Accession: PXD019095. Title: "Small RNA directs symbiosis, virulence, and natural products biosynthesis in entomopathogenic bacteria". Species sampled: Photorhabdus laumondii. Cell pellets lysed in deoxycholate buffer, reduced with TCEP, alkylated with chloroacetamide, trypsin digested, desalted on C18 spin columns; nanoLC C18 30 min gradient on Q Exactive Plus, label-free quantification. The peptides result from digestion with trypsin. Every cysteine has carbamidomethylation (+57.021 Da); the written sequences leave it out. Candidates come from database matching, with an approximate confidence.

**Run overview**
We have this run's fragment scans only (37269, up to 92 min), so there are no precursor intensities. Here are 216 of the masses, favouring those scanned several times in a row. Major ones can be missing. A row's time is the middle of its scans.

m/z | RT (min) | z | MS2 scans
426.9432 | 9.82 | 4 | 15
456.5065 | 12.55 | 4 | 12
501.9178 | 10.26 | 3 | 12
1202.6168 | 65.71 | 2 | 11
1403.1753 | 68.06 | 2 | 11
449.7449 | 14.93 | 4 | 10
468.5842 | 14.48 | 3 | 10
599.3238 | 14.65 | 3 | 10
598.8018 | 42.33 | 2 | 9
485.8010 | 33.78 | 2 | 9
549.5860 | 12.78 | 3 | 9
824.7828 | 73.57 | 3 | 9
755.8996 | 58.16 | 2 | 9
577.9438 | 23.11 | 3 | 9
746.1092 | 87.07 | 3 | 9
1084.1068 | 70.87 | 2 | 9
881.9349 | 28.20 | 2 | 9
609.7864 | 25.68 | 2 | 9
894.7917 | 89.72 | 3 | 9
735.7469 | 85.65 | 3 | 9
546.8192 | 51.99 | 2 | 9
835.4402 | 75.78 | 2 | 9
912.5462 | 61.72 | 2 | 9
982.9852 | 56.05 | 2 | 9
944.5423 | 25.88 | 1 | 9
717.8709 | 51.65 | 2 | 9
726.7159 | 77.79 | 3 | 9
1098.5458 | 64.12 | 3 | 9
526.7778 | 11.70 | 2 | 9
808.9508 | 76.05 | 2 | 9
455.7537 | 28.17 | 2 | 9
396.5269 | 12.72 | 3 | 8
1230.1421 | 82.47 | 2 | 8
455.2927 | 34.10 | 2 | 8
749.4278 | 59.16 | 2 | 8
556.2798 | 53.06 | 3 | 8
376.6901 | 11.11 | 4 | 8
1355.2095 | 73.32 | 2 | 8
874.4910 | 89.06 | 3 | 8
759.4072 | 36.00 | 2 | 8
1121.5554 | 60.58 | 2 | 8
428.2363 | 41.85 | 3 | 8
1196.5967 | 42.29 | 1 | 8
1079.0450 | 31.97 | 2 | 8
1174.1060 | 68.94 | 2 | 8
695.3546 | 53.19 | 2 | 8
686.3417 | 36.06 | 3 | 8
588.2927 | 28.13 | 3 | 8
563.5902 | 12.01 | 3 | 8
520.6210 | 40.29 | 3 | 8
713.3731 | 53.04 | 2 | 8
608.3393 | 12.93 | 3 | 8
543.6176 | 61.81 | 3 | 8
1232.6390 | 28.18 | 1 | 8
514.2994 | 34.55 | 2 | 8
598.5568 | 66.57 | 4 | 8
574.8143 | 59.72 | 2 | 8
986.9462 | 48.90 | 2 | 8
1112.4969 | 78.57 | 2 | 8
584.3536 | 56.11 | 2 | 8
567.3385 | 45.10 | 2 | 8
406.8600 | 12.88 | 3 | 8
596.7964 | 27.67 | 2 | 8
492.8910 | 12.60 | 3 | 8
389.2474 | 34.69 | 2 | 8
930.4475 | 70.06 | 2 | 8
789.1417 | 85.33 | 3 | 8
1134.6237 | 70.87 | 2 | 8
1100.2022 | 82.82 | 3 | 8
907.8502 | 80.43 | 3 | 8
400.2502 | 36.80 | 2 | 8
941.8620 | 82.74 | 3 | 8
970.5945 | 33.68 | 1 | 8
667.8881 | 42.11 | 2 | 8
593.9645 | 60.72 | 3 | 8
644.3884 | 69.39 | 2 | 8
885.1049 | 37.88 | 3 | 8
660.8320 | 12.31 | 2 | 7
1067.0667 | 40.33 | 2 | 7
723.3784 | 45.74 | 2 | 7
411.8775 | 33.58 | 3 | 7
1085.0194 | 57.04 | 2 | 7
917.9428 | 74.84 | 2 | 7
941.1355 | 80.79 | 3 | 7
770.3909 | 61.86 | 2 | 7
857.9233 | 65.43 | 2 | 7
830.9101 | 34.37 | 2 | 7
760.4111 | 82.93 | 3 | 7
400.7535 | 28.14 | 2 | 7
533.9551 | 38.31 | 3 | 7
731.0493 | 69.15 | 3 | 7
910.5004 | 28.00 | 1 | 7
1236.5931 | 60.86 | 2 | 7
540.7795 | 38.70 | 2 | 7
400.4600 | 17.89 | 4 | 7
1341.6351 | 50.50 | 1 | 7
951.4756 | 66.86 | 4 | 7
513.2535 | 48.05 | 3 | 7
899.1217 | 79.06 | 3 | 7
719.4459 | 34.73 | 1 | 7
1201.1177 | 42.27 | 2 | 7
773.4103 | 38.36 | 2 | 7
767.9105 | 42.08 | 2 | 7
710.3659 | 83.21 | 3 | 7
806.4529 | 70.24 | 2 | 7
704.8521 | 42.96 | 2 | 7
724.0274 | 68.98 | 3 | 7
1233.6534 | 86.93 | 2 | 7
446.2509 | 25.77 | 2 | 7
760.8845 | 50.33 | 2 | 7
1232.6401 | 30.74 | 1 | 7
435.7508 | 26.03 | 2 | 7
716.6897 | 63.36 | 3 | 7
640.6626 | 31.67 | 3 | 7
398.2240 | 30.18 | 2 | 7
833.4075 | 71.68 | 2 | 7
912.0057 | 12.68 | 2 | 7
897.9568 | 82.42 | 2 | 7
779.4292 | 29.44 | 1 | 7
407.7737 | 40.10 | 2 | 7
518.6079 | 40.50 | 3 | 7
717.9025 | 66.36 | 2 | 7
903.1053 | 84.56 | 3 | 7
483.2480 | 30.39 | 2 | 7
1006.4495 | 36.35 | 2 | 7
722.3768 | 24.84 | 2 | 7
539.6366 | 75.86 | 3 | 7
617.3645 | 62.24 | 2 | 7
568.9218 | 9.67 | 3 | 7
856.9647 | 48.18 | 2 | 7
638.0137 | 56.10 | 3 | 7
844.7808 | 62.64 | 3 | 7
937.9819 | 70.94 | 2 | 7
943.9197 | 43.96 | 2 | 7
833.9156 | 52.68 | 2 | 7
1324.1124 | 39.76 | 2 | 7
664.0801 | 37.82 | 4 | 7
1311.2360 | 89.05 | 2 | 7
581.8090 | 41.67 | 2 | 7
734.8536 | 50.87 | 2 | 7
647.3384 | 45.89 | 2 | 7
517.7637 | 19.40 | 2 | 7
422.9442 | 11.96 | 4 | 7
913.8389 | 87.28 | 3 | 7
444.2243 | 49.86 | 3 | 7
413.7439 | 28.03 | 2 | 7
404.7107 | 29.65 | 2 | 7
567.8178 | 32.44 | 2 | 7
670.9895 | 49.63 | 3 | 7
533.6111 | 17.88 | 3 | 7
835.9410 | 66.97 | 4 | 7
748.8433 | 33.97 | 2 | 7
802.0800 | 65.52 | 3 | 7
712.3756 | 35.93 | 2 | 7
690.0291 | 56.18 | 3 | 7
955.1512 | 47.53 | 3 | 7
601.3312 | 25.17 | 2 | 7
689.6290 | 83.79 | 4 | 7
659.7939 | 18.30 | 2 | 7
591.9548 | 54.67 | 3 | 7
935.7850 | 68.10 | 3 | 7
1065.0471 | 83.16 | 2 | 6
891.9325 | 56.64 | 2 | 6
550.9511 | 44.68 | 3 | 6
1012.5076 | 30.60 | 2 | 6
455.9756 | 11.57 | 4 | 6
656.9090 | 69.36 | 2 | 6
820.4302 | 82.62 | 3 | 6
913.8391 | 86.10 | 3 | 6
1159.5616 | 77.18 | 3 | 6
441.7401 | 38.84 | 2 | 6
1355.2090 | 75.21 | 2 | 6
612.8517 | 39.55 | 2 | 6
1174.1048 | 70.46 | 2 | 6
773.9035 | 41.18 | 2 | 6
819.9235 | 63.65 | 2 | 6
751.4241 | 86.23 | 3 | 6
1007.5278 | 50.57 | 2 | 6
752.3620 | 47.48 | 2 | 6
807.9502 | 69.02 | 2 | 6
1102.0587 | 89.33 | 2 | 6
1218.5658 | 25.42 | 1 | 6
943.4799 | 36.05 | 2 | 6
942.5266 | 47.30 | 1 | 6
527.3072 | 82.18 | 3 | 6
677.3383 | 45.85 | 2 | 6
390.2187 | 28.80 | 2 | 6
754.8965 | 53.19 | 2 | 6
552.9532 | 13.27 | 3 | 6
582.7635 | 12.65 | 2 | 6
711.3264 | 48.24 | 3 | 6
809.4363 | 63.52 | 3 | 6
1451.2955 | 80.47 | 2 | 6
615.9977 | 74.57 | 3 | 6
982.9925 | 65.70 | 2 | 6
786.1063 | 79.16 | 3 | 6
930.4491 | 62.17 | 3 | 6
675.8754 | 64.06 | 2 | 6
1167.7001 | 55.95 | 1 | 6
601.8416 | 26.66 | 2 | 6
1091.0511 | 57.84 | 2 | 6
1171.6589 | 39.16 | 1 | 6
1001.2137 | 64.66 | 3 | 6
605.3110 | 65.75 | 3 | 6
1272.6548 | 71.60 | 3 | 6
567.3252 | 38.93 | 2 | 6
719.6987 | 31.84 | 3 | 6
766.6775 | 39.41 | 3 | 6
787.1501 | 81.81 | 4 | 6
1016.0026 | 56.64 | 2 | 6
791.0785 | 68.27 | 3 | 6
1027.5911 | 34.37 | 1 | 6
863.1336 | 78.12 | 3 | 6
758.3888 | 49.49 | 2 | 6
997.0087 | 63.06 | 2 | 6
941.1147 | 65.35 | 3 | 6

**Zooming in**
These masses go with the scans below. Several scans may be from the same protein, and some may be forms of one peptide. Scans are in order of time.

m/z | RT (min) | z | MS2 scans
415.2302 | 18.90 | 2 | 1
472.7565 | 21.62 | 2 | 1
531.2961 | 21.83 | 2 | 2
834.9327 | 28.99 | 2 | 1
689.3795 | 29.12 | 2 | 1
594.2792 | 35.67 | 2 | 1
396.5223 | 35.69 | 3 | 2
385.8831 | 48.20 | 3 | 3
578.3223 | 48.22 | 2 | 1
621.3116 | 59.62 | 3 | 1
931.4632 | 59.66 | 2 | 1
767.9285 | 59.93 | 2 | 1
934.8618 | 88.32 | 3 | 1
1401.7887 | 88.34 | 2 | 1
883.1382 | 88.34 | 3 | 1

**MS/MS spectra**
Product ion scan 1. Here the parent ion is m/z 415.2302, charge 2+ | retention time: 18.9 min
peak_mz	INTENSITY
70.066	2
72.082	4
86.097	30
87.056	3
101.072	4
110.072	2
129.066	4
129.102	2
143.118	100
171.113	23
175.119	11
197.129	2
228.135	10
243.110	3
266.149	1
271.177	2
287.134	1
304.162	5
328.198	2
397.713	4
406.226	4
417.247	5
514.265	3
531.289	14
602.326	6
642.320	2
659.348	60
Fragment annotation: imm(L/I) = 86.097 | imm(N) = 87.056 | int GA-CO = 101.072 | int GA = 129.066 | a2 = 143.118 | b2 = 171.113 | y1 = 175.119 | b3 = 228.135 | int GAN = 243.110 | y4(2+) = 266.149 | y2-NH3 = 287.134 | y2 = 304.162 | precursor-H2O(2+) = 406.226 | y3 = 417.247 | y4-NH3 = 514.265 | y4 = 531.289 | y5 = 602.326 | y6-NH3 = 642.320 | y6 = 659.348
Interpretation: GLGANIER (confident)

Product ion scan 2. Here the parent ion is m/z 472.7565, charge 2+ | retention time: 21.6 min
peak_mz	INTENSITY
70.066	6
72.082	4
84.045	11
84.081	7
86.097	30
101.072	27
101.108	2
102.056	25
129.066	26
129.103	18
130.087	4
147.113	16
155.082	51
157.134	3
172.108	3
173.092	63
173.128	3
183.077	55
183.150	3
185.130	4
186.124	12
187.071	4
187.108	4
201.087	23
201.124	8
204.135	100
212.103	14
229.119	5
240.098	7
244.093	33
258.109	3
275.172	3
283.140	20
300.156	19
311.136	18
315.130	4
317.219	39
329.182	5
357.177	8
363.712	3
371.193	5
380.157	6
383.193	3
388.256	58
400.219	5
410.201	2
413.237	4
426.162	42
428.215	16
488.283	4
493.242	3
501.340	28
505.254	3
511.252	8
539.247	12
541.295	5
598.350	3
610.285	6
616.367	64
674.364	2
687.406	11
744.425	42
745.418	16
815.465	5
Fragment annotation: imm(E-H2O) = 84.045 | imm(K-NH3) = 84.081 | imm(L/I) = 86.097 | int AG-CO = 101.072 | imm(K) = 101.108 | a1 = 102.056 | int AG = 129.066 | y1-H2O = 129.103 | y1-NH3 = 130.087 | y1 = 147.113 | int IA-CO = 157.134 | a2 = 173.092 | b2-H2O = 183.077 | int IA = 185.130 | y2-H2O = 186.124 | int AD = 187.071 | y2-NH3 = 187.108 | b2 = 201.087 | int DI-CO = 201.124 | y2 = 204.135 | int DI = 229.119 | b3-H2O = 240.098 | int GAD = 244.093 | b3 = 258.109 | int ADI = 300.156 | b4-H2O = 311.136 | int AGAD = 315.130 | y3 = 317.219 | int GADI = 357.177 | y8-H2O(2+) = 363.712 | int ADIA = 371.193 | y4 = 388.256 | int DIAI = 413.237 | b5-H2O = 426.162 | y5 = 501.340 | b6-H2O = 539.247 | y6-H2O = 598.350 | b7-H2O = 610.285 | y6 = 616.367 | y7 = 687.406 | y8 = 744.425 | y8+i = 745.418 | y9 = 815.465
Interpretation: EAGADIAIGK (confident)

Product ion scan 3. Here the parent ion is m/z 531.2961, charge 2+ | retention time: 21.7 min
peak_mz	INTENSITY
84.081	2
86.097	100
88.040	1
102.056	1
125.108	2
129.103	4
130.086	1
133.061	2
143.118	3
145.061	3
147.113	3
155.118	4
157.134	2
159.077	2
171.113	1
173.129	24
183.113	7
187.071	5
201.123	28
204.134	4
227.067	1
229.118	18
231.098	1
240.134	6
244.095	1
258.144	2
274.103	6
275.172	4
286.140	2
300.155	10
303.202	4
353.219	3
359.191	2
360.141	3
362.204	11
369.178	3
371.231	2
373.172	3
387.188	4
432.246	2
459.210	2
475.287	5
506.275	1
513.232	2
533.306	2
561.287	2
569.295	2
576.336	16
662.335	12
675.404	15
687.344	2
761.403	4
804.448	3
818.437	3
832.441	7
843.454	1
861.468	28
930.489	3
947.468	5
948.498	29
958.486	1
Fragment annotation: imm(K-NH3) = 84.081 | imm(L/I) = 86.097 | imm(E) = 102.056 | y1-H2O = 129.103 | y1-NH3 = 130.086 | int SG = 145.061 | y1 = 147.113 | int GE-CO = 159.077 | a2 = 173.129 | b2-H2O = 183.113 | int GE = 187.071 | b2 = 201.123 | b3-H2O = 240.134 | b3 = 258.144 | int SGE = 274.103 | y3 = 275.172 | int GEV = 286.140 | a4 = 359.191 | y4 = 362.204 | b4-H2O = 369.178 | int SGEV = 373.172 | b4 = 387.188 | y5 = 475.287 | b6-H2O = 569.295 | y6 = 576.336 | y7 = 675.404 | y8 = 804.448 | y9-H2O = 843.454 | y9 = 861.468 | y10-H2O = 930.489 | y10 = 948.498
Interpretation: LSGEVTISGAK (confident)
Apparently also in the isolation window: LDAVTEEVGK, 2+, precursor 530.78. Ions: y2 = 204.134 | b2 = 229.118 | b3 = 300.155 | y3 = 303.202 | y4 = 432.246 | y5 = 561.287 | y6 = 662.335 | y7 = 761.403 | y8 = 832.441 | y9 = 947.468

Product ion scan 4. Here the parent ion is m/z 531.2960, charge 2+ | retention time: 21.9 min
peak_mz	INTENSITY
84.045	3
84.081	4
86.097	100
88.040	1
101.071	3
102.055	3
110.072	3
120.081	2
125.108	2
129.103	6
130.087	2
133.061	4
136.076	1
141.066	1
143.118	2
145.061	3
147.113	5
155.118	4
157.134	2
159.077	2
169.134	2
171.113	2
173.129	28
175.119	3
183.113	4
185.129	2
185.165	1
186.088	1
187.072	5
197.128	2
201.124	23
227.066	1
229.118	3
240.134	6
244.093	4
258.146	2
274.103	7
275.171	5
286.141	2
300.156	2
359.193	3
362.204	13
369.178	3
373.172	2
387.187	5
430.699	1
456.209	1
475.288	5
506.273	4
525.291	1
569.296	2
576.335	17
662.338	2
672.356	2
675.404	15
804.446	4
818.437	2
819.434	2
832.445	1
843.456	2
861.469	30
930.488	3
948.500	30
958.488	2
Same precursor as scan 3 and at about the same time. Recurring here: scan 3's y3, y4, y5, y6, y7, y8, y9 and y10.
Fragment annotation: imm(E-H2O) = 84.045 | imm(K-NH3) = 84.081 | imm(L/I) = 86.097 | imm(E) = 102.055 | y1-H2O = 129.103 | y1-NH3 = 130.087 | int SG = 145.061 | y1 = 147.113 | int GE-CO = 159.077 | a2 = 173.129 | b2-H2O = 183.113 | int GE = 187.072 | b2 = 201.124 | int EV = 229.118 | b3-H2O = 240.134 | b3 = 258.146 | int SGE = 274.103 | y3 = 275.171 | int GEV = 286.141 | a4 = 359.193 | y4 = 362.204 | b4-H2O = 369.178 | int SGEV = 373.172 | b4 = 387.187 | y5 = 475.288 | b6-H2O = 569.296 | y6 = 576.335 | y7 = 675.404 | y8 = 804.446 | y9-H2O = 843.456 | y9 = 861.469 | y10-H2O = 930.488 | y10 = 948.500
Interpretation: LSGEVTISGAK (confident)

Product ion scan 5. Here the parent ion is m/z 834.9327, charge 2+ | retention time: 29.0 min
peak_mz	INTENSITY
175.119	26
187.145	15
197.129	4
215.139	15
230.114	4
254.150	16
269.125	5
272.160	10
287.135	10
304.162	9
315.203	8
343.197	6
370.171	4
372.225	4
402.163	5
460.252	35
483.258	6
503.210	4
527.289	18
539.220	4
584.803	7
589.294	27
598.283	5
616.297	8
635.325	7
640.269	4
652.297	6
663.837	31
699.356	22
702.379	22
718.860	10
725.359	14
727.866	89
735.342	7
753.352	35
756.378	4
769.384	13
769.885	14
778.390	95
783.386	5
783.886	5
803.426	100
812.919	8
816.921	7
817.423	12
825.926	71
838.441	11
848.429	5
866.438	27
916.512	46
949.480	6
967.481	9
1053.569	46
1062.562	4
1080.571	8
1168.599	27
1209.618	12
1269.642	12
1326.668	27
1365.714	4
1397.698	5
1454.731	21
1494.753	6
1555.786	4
Fragment annotation: y1 = 175.119 | a2 = 187.145 | b2-H2O = 197.129 | b2 = 215.139 | int TGA = 230.114 | b3-H2O = 254.150 | b3 = 272.160 | y2-NH3 = 287.135 | y2 = 304.162 | a4 = 315.203 | b4 = 343.197 | y4 = 460.252 | b6-H2O = 483.258 | y9(2+) = 527.289 | y10(2+) = 584.803 | y5 = 589.294 | b7-H2O = 598.283 | b7 = 616.297 | y11(2+) = 635.325 | y12(2+) = 663.837 | y13(2+) = 699.356 | y6 = 702.379 | y14-H2O(2+) = 718.860 | a8 = 725.359 | y14(2+) = 727.866 | b8-H2O = 735.342 | b8 = 753.352 | y15-H2O(2+) = 769.384 | y15-H2O(2+)+i = 769.885 | y15(2+) = 778.390 | y7 = 803.426 | precursor-H2O(2+) = 825.926 | a9 = 838.441 | b9-H2O = 848.429 | b9 = 866.438 | y8 = 916.512 | b10-H2O = 949.480 | b10 = 967.481 | y9 = 1053.569 | b11-H2O = 1062.562 | b11 = 1080.571 | y10 = 1168.599 | b12 = 1209.618 | y11 = 1269.642 | y12 = 1326.668 | b14 = 1365.714 | y13 = 1397.698 | y14 = 1454.731 | b15 = 1494.753 | y15 = 1555.786
Interpretation: ITGAGTDHITIEGVER (confident)

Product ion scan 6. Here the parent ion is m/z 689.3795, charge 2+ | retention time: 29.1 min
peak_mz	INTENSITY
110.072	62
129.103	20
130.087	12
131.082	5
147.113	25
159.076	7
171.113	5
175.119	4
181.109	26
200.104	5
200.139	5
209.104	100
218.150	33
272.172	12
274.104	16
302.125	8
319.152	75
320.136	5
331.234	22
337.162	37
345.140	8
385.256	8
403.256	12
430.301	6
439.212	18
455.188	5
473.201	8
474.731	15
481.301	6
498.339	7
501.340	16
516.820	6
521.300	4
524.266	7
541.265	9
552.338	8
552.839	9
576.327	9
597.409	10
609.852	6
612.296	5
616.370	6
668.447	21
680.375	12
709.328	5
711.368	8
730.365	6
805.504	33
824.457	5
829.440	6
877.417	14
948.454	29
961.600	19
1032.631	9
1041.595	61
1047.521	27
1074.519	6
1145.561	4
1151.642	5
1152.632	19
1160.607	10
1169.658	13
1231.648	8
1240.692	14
Fragment annotation: imm(H) = 110.072 | y1-H2O = 129.103 | y1-NH3 = 130.087 | y1 = 147.113 | int AV = 171.113 | a2 = 181.109 | int AQ = 200.104 | y2-H2O = 200.139 | b2 = 209.104 | y2 = 218.150 | b3-H2O = 319.152 | b3-NH3 = 320.136 | y3 = 331.234 | b3 = 337.162 | y4 = 430.301 | b8(2+) = 439.212 | b9(2+) = 474.731 | y5 = 501.340 | y10(2+) = 521.300 | b10(2+) = 524.266 | int PNTLD = 541.265 | y11-H2O(2+) = 576.327 | int PNTLDA = 612.296 | y6 = 616.370 | precursor-H2O(2+) = 680.375 | b8 = 877.417 | b9 = 948.454 | y10 = 1041.595 | b10 = 1047.521 | y11-H2O = 1151.642 | y11-NH3 = 1152.632 | b11 = 1160.607 | y11 = 1169.658 | b12 = 1231.648 | y12 = 1240.692
Interpretation: HAQPNTLDAVLAK (confident)
Apparently also in the isolation window: MTAGGMVEEPISR, 2+, precursor 689.33. Ions: y1 = 175.119 | y6 = 730.365 | y7 = 829.440 | y10 = 1074.519 | y11 = 1145.561

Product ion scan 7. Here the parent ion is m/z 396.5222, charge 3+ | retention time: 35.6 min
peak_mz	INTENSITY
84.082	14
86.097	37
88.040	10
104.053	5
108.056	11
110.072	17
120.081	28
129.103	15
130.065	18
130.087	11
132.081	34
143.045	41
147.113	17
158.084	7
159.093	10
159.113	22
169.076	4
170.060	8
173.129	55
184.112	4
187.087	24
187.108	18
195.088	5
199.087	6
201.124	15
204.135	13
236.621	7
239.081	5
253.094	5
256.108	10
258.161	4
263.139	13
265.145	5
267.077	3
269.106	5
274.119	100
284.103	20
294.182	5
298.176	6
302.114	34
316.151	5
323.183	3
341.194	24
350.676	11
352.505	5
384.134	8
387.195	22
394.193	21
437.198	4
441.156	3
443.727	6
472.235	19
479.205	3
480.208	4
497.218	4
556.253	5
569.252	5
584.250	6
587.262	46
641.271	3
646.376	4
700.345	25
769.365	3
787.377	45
Fragment annotation: imm(K-NH3) = 84.082 | imm(L/I) = 86.097 | a1 = 88.040 | imm(M) = 104.053 | imm(H) = 110.072 | y1-H2O = 129.103 | y1-NH3 = 130.087 | y1 = 147.113 | imm(W) = 159.093 | int SL-CO = 173.129 | y2-NH3 = 187.108 | int HG = 195.088 | int SL = 201.124 | y2 = 204.135 | y4(2+) = 236.621 | int MH = 269.106 | a2 = 274.119 | b2-H2O = 284.103 | b2 = 302.114 | int SLD = 316.151 | y3-H2O = 323.183 | y3 = 341.194 | y6(2+) = 350.676 | int DMH = 384.134 | y7(2+) = 394.193 | int DMHG = 441.156 | y8(2+) = 443.727 | y4 = 472.235 | int LDMH = 497.218 | y5-H2O = 569.252 | y5 = 587.262 | y6 = 700.345 | y7-H2O = 769.365 | y7 = 787.377
Interpretation: DWVSLDMHGK (confident)

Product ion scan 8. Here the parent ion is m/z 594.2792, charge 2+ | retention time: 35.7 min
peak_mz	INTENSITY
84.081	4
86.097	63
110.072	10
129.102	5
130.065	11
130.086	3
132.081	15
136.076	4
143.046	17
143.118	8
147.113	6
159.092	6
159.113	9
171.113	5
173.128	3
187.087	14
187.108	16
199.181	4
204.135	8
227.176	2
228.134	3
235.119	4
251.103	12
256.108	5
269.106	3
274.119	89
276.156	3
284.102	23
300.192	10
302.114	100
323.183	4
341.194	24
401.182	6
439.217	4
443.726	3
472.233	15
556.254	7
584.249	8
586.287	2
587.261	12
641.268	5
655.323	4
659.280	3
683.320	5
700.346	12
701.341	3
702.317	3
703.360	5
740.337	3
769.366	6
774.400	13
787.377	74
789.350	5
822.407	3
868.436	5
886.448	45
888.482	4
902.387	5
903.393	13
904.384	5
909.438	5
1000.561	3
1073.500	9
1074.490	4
Same neutral mass as scan 7, in a different charge state and at about the same time. Recurring here: that scan's y1, y2, y3, y4, y5, y6, y7 and y8(2+).
Fragment annotation: imm(K-NH3) = 84.081 | imm(L/I) = 86.097 | imm(H) = 110.072 | y1-H2O = 129.102 | y1-NH3 = 130.086 | y1 = 147.113 | imm(W) = 159.092 | y2-NH3 = 187.108 | y2 = 204.135 | int MH = 269.106 | a2 = 274.119 | b2-H2O = 284.102 | int VSL = 300.192 | b2 = 302.114 | y3-H2O = 323.183 | y3 = 341.194 | b3 = 401.182 | y8(2+) = 443.726 | y4 = 472.233 | y5 = 587.261 | y6-NH3 = 683.320 | y6 = 700.346 | y6+i = 701.341 | y7-H2O = 769.366 | y7 = 787.377 | y8-H2O = 868.436 | y8 = 886.448
Interpretation: DWVSLDMHGK (confident)

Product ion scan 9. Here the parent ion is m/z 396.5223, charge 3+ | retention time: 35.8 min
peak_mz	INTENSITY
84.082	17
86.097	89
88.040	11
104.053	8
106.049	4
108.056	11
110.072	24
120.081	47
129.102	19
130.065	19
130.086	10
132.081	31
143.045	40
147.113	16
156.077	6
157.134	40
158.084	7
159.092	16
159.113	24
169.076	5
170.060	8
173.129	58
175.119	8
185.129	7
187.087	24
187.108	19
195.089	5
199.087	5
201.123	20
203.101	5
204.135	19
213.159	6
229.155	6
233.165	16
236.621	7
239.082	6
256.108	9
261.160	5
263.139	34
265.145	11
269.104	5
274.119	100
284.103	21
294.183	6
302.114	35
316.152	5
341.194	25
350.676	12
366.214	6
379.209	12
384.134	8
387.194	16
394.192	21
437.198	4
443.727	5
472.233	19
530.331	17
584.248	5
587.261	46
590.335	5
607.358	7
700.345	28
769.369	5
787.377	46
Same precursor as scan 7 and at about the same time. Shared peaks include scan 7's y4, y4(2+), y5, y6, y6(2+), y7, y7(2+) and y8(2+).
Fragment annotation: imm(K-NH3) = 84.082 | imm(L/I) = 86.097 | a1 = 88.040 | imm(M) = 104.053 | imm(H) = 110.072 | y1-H2O = 129.102 | y1-NH3 = 130.086 | y1 = 147.113 | imm(W) = 159.092 | int SL-CO = 173.129 | y2-NH3 = 187.108 | int HG = 195.089 | int SL = 201.123 | y2 = 204.135 | y4(2+) = 236.621 | int MH = 269.104 | a2 = 274.119 | b2-H2O = 284.103 | b2 = 302.114 | int SLD = 316.152 | y3 = 341.194 | y6(2+) = 350.676 | int DMH = 384.134 | y7(2+) = 394.192 | y8(2+) = 443.727 | y4 = 472.233 | y5 = 587.261 | y6 = 700.345 | y7-H2O = 769.369 | y7 = 787.377
Interpretation: DWVSLDMHGK (confident)

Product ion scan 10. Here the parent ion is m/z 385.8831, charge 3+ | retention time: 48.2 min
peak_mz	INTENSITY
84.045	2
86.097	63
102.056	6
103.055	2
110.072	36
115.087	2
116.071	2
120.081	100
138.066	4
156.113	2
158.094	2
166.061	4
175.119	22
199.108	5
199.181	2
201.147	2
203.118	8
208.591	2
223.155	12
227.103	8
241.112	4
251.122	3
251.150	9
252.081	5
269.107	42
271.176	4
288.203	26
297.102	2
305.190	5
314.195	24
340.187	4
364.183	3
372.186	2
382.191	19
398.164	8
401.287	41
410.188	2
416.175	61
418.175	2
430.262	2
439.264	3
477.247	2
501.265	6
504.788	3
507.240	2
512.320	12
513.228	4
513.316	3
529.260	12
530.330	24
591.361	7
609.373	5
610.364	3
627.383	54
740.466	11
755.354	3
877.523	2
Fragment annotation: imm(E-H2O) = 84.045 | imm(L/I) = 86.097 | imm(E) = 102.056 | imm(H) = 110.072 | imm(F) = 120.081 | y1-NH3 = 158.094 | y1 = 175.119 | int PE-CO = 199.108 | y3(2+) = 201.147 | b3(2+) = 208.591 | int HI-CO = 223.155 | int PE = 227.103 | int MH-CO = 241.112 | a2 = 251.122 | int HI = 251.150 | int MH = 269.107 | y2-NH3 = 271.176 | y2 = 288.203 | y5-H2O(2+) = 305.190 | y5(2+) = 314.195 | int IPE = 340.187 | int MHI = 382.191 | b3-H2O = 398.164 | y3 = 401.287 | b3 = 416.175 | y7-H2O(2+) = 430.262 | y7(2+) = 439.264 | int HIPE = 477.247 | a4 = 501.265 | y8(2+) = 504.788 | y4-H2O = 512.320 | y4-H2O+i = 513.316 | b4 = 529.260 | y4 = 530.330 | y5-H2O = 609.373 | y5 = 627.383 | y6 = 740.466 | b6 = 755.354 | y7 = 877.523
Interpretation: FMHIPELIR (confident)

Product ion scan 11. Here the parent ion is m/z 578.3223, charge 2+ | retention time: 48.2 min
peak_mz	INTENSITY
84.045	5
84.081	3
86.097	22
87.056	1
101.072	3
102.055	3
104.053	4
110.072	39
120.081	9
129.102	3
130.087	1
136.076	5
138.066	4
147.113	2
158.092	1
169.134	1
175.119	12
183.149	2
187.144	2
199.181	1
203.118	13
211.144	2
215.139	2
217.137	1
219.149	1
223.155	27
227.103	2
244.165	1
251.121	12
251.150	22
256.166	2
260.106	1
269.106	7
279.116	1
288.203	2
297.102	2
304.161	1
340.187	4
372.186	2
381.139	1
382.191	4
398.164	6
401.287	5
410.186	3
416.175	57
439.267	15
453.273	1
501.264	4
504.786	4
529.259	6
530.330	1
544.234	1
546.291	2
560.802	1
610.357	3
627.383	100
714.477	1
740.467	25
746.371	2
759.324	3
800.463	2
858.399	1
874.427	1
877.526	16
The same neutral mass as scan 10, at another charge and at about the same time. Shared peaks include scan 10's y2, y3, y4, y5, y6, y7, y7(2+) and y8(2+).
Fragment annotation: imm(E-H2O) = 84.045 | imm(L/I) = 86.097 | imm(E) = 102.055 | imm(M) = 104.053 | imm(H) = 110.072 | imm(F) = 120.081 | y1-NH3 = 158.092 | y1 = 175.119 | int IP-CO = 183.149 | int IP = 211.144 | int HI-CO = 223.155 | int PE = 227.103 | a2 = 251.121 | int HI = 251.150 | int MH = 269.106 | b2 = 279.116 | y2 = 288.203 | int IPE = 340.187 | int MHI = 382.191 | b3-H2O = 398.164 | y3 = 401.287 | b3 = 416.175 | y7(2+) = 439.267 | int IPEL = 453.273 | a4 = 501.264 | y8(2+) = 504.786 | b4 = 529.259 | y4 = 530.330 | y5-NH3 = 610.357 | y5 = 627.383 | y6 = 740.467 | y7 = 877.526
Interpretation: FMHIPELIR (confident)

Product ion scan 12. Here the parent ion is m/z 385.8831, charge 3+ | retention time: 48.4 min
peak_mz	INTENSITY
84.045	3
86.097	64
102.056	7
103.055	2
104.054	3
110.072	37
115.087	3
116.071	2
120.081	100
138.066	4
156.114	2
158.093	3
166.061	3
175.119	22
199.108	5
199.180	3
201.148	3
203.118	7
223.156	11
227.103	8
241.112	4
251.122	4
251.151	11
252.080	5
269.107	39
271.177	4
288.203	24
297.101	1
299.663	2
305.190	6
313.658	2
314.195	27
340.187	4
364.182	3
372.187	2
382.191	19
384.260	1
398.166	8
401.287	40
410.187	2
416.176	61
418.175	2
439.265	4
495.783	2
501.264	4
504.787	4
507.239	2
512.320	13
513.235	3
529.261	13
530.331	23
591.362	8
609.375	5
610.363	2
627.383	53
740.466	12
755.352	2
The same precursor as scan 10 and at about the same time. The peaks in common include that scan's y3, y3(2+), y4, y5, y5(2+), y6, y7(2+) and y8(2+).
Fragment annotation: imm(E-H2O) = 84.045 | imm(L/I) = 86.097 | imm(E) = 102.056 | imm(M) = 104.054 | imm(H) = 110.072 | imm(F) = 120.081 | y1-NH3 = 158.093 | y1 = 175.119 | int PE-CO = 199.108 | y3(2+) = 201.148 | int HI-CO = 223.156 | int PE = 227.103 | int MH-CO = 241.112 | a2 = 251.122 | int HI = 251.151 | int MH = 269.107 | y2-NH3 = 271.177 | y2 = 288.203 | y5-H2O(2+) = 305.190 | b5(2+) = 313.658 | y5(2+) = 314.195 | int IPE = 340.187 | int MHI = 382.191 | y3-NH3 = 384.260 | b3-H2O = 398.166 | y3 = 401.287 | b3 = 416.176 | y7(2+) = 439.265 | y8-H2O(2+) = 495.783 | a4 = 501.264 | y8(2+) = 504.787 | y4-H2O = 512.320 | b4 = 529.261 | y4 = 530.331 | y5-H2O = 609.375 | y5 = 627.383 | y6 = 740.466 | b6 = 755.352
Interpretation: FMHIPELIR (confident)

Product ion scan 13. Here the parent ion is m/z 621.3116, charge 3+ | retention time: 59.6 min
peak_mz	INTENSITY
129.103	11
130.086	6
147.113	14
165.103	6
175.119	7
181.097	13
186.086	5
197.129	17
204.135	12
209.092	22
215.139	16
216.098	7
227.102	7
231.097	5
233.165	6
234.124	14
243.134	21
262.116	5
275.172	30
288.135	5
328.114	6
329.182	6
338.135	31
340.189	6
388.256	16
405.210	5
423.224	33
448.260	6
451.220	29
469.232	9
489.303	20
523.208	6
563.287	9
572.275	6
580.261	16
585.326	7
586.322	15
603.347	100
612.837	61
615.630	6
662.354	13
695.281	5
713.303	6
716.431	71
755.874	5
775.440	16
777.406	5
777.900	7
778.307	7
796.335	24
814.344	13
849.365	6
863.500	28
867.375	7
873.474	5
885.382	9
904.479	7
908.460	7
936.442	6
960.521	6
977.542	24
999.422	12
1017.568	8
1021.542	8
Fragment annotation: y1-H2O = 129.103 | y1-NH3 = 130.086 | y1 = 147.113 | int AN = 186.086 | int TL-H2O = 197.129 | b2-H2O = 209.092 | int TL = 215.139 | int NT = 216.098 | b2 = 227.102 | int NF-CO = 234.124 | int EI = 243.134 | int NF = 262.116 | y3 = 275.172 | int LNT = 329.182 | b3-H2O = 338.135 | int PEI = 340.189 | y4 = 388.256 | b4-H2O = 451.220 | b4 = 469.232 | y5 = 489.303 | b5-H2O = 580.261 | y6-NH3 = 586.322 | y6 = 603.347 | precursor-NH3(3+) = 615.630 | b6-H2O = 695.281 | b6 = 713.303 | y7 = 716.431 | b7-H2O = 796.335 | b7 = 814.344 | y8 = 863.500 | b8-H2O = 867.375 | b8 = 885.382 | y9-NH3 = 960.521 | y9 = 977.542 | b9 = 999.422
Interpretation: EPEIEDTANFLNTLGAK (confident)

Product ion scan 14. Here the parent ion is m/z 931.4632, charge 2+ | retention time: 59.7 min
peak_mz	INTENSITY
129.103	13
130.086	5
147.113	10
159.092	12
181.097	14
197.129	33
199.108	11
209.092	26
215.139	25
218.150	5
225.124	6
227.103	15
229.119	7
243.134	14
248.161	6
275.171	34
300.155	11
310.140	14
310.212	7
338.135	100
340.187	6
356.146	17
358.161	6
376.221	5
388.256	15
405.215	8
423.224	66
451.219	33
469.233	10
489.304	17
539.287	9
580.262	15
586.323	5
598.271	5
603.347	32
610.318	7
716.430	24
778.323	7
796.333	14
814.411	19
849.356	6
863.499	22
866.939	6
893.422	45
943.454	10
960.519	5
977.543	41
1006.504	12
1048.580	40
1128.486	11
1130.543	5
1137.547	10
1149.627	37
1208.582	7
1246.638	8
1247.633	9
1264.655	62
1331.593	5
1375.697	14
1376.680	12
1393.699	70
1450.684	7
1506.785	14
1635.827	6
Same neutral mass as scan 13, in a different charge state and at about the same time. Shared peaks include that scan's y1, y3, y4, y5, y6, y7, y8 and y9.
Fragment annotation: y1-H2O = 129.103 | y1-NH3 = 130.086 | y1 = 147.113 | int TL-H2O = 197.129 | a2 = 199.108 | b2-H2O = 209.092 | int TL = 215.139 | y2 = 218.150 | int EI-H2O = 225.124 | b2 = 227.103 | int EI = 243.134 | y3 = 275.171 | b3-H2O = 338.135 | int PEI = 340.187 | b3 = 356.146 | int IED = 358.161 | y4 = 388.256 | b4-H2O = 451.219 | b4 = 469.233 | y5 = 489.304 | b5-H2O = 580.262 | y6-NH3 = 586.323 | b5 = 598.271 | y6 = 603.347 | y7 = 716.430 | b7-H2O = 796.333 | y8 = 863.499 | y16(2+) = 866.939 | y9-NH3 = 960.519 | y9 = 977.543 | y10 = 1048.580 | b10-H2O = 1128.486 | y11 = 1149.627 | y12-H2O = 1246.638 | y12-NH3 = 1247.633 | y12 = 1264.655 | y13-H2O = 1375.697 | y13-NH3 = 1376.680 | y13 = 1393.699 | y14 = 1506.785 | y15 = 1635.827
Interpretation: EPEIEDTANFLNTLGAK (confident)
Apparently also in the isolation window: KYPIVSIEDGLNESDWEGFAYQTK, 3+, precursor 930.45. Ions: y2 = 248.161 | y3 = 376.221 | y4 = 539.287 | y5 = 610.318 | y7 = 814.411 | y8 = 943.454 | y11 = 1331.593

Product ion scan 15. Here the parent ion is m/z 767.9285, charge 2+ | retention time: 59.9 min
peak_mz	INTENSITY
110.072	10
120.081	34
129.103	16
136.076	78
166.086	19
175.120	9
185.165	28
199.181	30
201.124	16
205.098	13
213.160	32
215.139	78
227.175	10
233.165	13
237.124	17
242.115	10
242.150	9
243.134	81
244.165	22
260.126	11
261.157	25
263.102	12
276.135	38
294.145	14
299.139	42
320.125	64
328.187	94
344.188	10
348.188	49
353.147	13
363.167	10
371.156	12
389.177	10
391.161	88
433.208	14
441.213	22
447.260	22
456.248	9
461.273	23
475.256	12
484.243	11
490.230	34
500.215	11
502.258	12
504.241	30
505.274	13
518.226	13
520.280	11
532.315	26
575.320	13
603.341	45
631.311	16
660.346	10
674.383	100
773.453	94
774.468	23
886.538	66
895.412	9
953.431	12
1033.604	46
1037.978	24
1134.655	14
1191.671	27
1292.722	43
Fragment annotation: imm(F) = 120.081 | y1-H2O = 129.103 | int LV-CO = 185.165 | int IS = 201.124 | int LV = 213.160 | a2 = 215.139 | int TGT-H2O = 242.115 | int VAA = 242.150 | b2 = 243.134 | int TGT = 260.126 | y3 = 261.157 | y4 = 348.188 | y5 = 461.273 | b5-H2O = 484.243 | y6 = 532.315 | y7 = 603.341 | b6-H2O = 631.311 | y8 = 674.383 | y9 = 773.453 | y9+i = 774.468 | y10 = 886.538 | y11 = 1033.604 | y12 = 1134.655 | y13 = 1191.671 | y14 = 1292.722
Interpretation: IETGTFLVAAAISGGK (confident)

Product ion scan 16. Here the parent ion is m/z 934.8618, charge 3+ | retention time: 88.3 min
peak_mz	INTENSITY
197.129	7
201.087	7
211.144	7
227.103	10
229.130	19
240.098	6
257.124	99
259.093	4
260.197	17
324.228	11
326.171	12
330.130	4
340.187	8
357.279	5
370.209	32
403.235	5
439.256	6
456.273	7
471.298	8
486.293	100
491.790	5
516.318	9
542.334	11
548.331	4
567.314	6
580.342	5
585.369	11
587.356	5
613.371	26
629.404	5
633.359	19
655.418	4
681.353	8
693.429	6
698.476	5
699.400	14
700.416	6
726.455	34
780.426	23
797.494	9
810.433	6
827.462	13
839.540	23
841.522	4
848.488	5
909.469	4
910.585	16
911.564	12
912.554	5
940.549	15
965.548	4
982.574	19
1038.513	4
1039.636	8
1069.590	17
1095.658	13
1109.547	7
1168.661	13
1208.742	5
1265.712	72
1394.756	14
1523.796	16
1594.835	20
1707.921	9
Fragment annotation: int PV = 197.129 | int AE = 201.087 | int LP = 211.144 | int EP = 227.103 | a3 = 229.130 | b3-NH3 = 240.098 | b3 = 257.124 | int EE = 259.093 | y2 = 260.197 | int LPI = 324.228 | int EPV = 326.171 | int AEE = 330.130 | int PEL = 340.187 | b4 = 370.209 | int LFAA = 403.235 | int PVEL = 439.256 | int PILF = 471.298 | y4 = 486.293 | int PILFA = 542.334 | int PVELQ = 567.314 | b6 = 580.342 | int PILFAA = 613.371 | y11(2+) = 633.359 | int PVELQN = 681.353 | b7 = 693.429 | y6 = 699.400 | y7-NH3 = 810.433 | y7 = 827.462 | y8 = 940.549 | b10-NH3 = 965.548 | b10 = 982.574 | y9 = 1069.590 | b11 = 1095.658 | y10 = 1168.661 | b12 = 1208.742 | y11 = 1265.712 | y12 = 1394.756 | y13 = 1523.796 | y14 = 1594.835 | y15 = 1707.921
Interpretation: NAALPILFAALLAEEPVELQNVPELK (confident)

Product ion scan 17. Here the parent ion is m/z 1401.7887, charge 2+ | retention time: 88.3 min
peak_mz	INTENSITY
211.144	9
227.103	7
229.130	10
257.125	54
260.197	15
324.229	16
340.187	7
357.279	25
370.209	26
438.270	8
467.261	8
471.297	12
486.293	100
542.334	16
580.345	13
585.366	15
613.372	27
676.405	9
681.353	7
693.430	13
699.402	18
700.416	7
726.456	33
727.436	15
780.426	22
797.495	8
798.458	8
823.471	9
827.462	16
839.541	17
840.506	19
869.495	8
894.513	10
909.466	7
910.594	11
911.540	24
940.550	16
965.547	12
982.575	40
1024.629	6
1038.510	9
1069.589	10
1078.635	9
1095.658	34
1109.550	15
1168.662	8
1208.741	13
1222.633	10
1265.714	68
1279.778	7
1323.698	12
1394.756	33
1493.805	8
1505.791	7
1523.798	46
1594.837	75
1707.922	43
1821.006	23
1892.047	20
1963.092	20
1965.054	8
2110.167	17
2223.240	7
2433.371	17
Same neutral mass as scan 16, at another charge and at about the same time. Recurring here: that scan's y8, y9, y10, y11, y12, y13, y14 and y15.
Fragment annotation: int LP = 211.144 | int EP = 227.103 | a3 = 229.130 | b3 = 257.125 | y2 = 260.197 | int LPI = 324.229 | int PEL = 340.187 | b4 = 370.209 | b5 = 467.261 | int PILF = 471.297 | y4 = 486.293 | int PILFA = 542.334 | b6 = 580.345 | y5 = 585.366 | int PILFAA = 613.372 | b7-NH3 = 676.405 | int PVELQN = 681.353 | b7 = 693.430 | y6 = 699.402 | y6+i = 700.416 | b8-NH3 = 823.471 | y7 = 827.462 | b8 = 840.506 | b9-NH3 = 894.513 | b9 = 911.540 | y8 = 940.550 | b10-NH3 = 965.547 | b10 = 982.575 | y9 = 1069.589 | b11-NH3 = 1078.635 | b11 = 1095.658 | y10 = 1168.662 | b12 = 1208.741 | y11 = 1265.714 | b13 = 1279.778 | y12 = 1394.756 | y13-H2O = 1505.791 | y13 = 1523.798 | y14 = 1594.837 | y15 = 1707.922 | y16 = 1821.006 | y17 = 1892.047 | y18 = 1963.092 | y19 = 2110.167 | y20 = 2223.240 | y22 = 2433.371
Interpretation: NAALPILFAALLAEEPVELQNVPELK (confident)

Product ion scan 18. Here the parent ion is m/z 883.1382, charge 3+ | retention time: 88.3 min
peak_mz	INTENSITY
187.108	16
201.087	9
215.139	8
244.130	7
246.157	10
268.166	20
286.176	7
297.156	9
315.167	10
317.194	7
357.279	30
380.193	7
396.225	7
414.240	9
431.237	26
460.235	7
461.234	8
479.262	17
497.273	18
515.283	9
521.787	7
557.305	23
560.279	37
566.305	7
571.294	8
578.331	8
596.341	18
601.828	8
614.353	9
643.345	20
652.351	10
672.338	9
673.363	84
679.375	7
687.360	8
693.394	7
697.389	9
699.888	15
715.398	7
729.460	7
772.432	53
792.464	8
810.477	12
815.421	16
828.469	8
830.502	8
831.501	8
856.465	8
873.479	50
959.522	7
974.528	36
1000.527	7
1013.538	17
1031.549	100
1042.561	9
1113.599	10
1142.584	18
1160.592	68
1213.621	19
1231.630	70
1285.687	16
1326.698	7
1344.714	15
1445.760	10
Fragment annotation: b2 = 187.108 | int AE = 201.087 | int TI = 215.139 | int SVG = 244.130 | y2 = 246.157 | b3-H2O = 268.166 | b3 = 286.176 | int SVGA = 315.167 | y3 = 317.194 | b5-H2O = 396.225 | b5 = 414.240 | y4 = 431.237 | b6-H2O = 497.273 | b6 = 515.283 | y5 = 560.279 | b7-H2O = 596.341 | b7 = 614.353 | y6 = 673.363 | b8-H2O = 697.389 | b8 = 715.398 | y7 = 772.432 | b9-H2O = 810.477 | y8 = 873.479 | b10 = 959.522 | y9 = 974.528 | y10-H2O = 1013.538 | y10 = 1031.549 | b11-H2O = 1042.561 | b12-H2O = 1113.599 | y11-H2O = 1142.584 | y11 = 1160.592 | y12-H2O = 1213.621 | y12 = 1231.630 | b14-H2O = 1285.687 | y13-H2O = 1326.698 | y13 = 1344.714 | y14 = 1445.760
Interpretation: VSVGATVTIMTAATLAEGTTVIENAAR (confident)

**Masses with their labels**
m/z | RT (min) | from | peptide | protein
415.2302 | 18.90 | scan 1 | GLGANIER | murA
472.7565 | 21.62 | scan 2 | EAGADIAIGK | murA
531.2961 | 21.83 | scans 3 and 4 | LSGEVTISGAK | murA
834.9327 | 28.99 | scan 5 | ITGAGTDHITIEGVER | murA
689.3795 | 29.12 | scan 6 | HAQPNTLDAVLAK | murA
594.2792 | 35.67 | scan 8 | DWVSLDMHGK | murA
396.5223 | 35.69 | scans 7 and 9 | DWVSLDMHGK | murA
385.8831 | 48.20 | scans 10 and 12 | FMHIPELIR | murA
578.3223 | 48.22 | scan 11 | FMHIPELIR | murA
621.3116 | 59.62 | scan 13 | EPEIEDTANFLNTLGAK | murA
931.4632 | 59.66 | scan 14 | EPEIEDTANFLNTLGAK | murA
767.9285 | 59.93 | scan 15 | IETGTFLVAAAISGGK | murA
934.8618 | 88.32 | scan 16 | NAALPILFAALLAEEPVELQNVPELK | murA
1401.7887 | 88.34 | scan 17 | NAALPILFAALLAEEPVELQNVPELK | murA
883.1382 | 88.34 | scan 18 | VSVGATVTIMTAATLAEGTTVIENAAR | murA

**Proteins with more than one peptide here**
- Scans 1, 2, 3, 4, 5, 6, 7, 8, 9, 10, 11, 12, 13, 14, 15, 16, 17 and 18: 11 peptides of UDP-N-acetylglucosamine 1-carboxyvinyltransferase (murA, Q7N068). These scans cover residues 12-48, 161-220, 233-248, 253-265, 268-287, 332-340 and 408-415 of its 421 residues.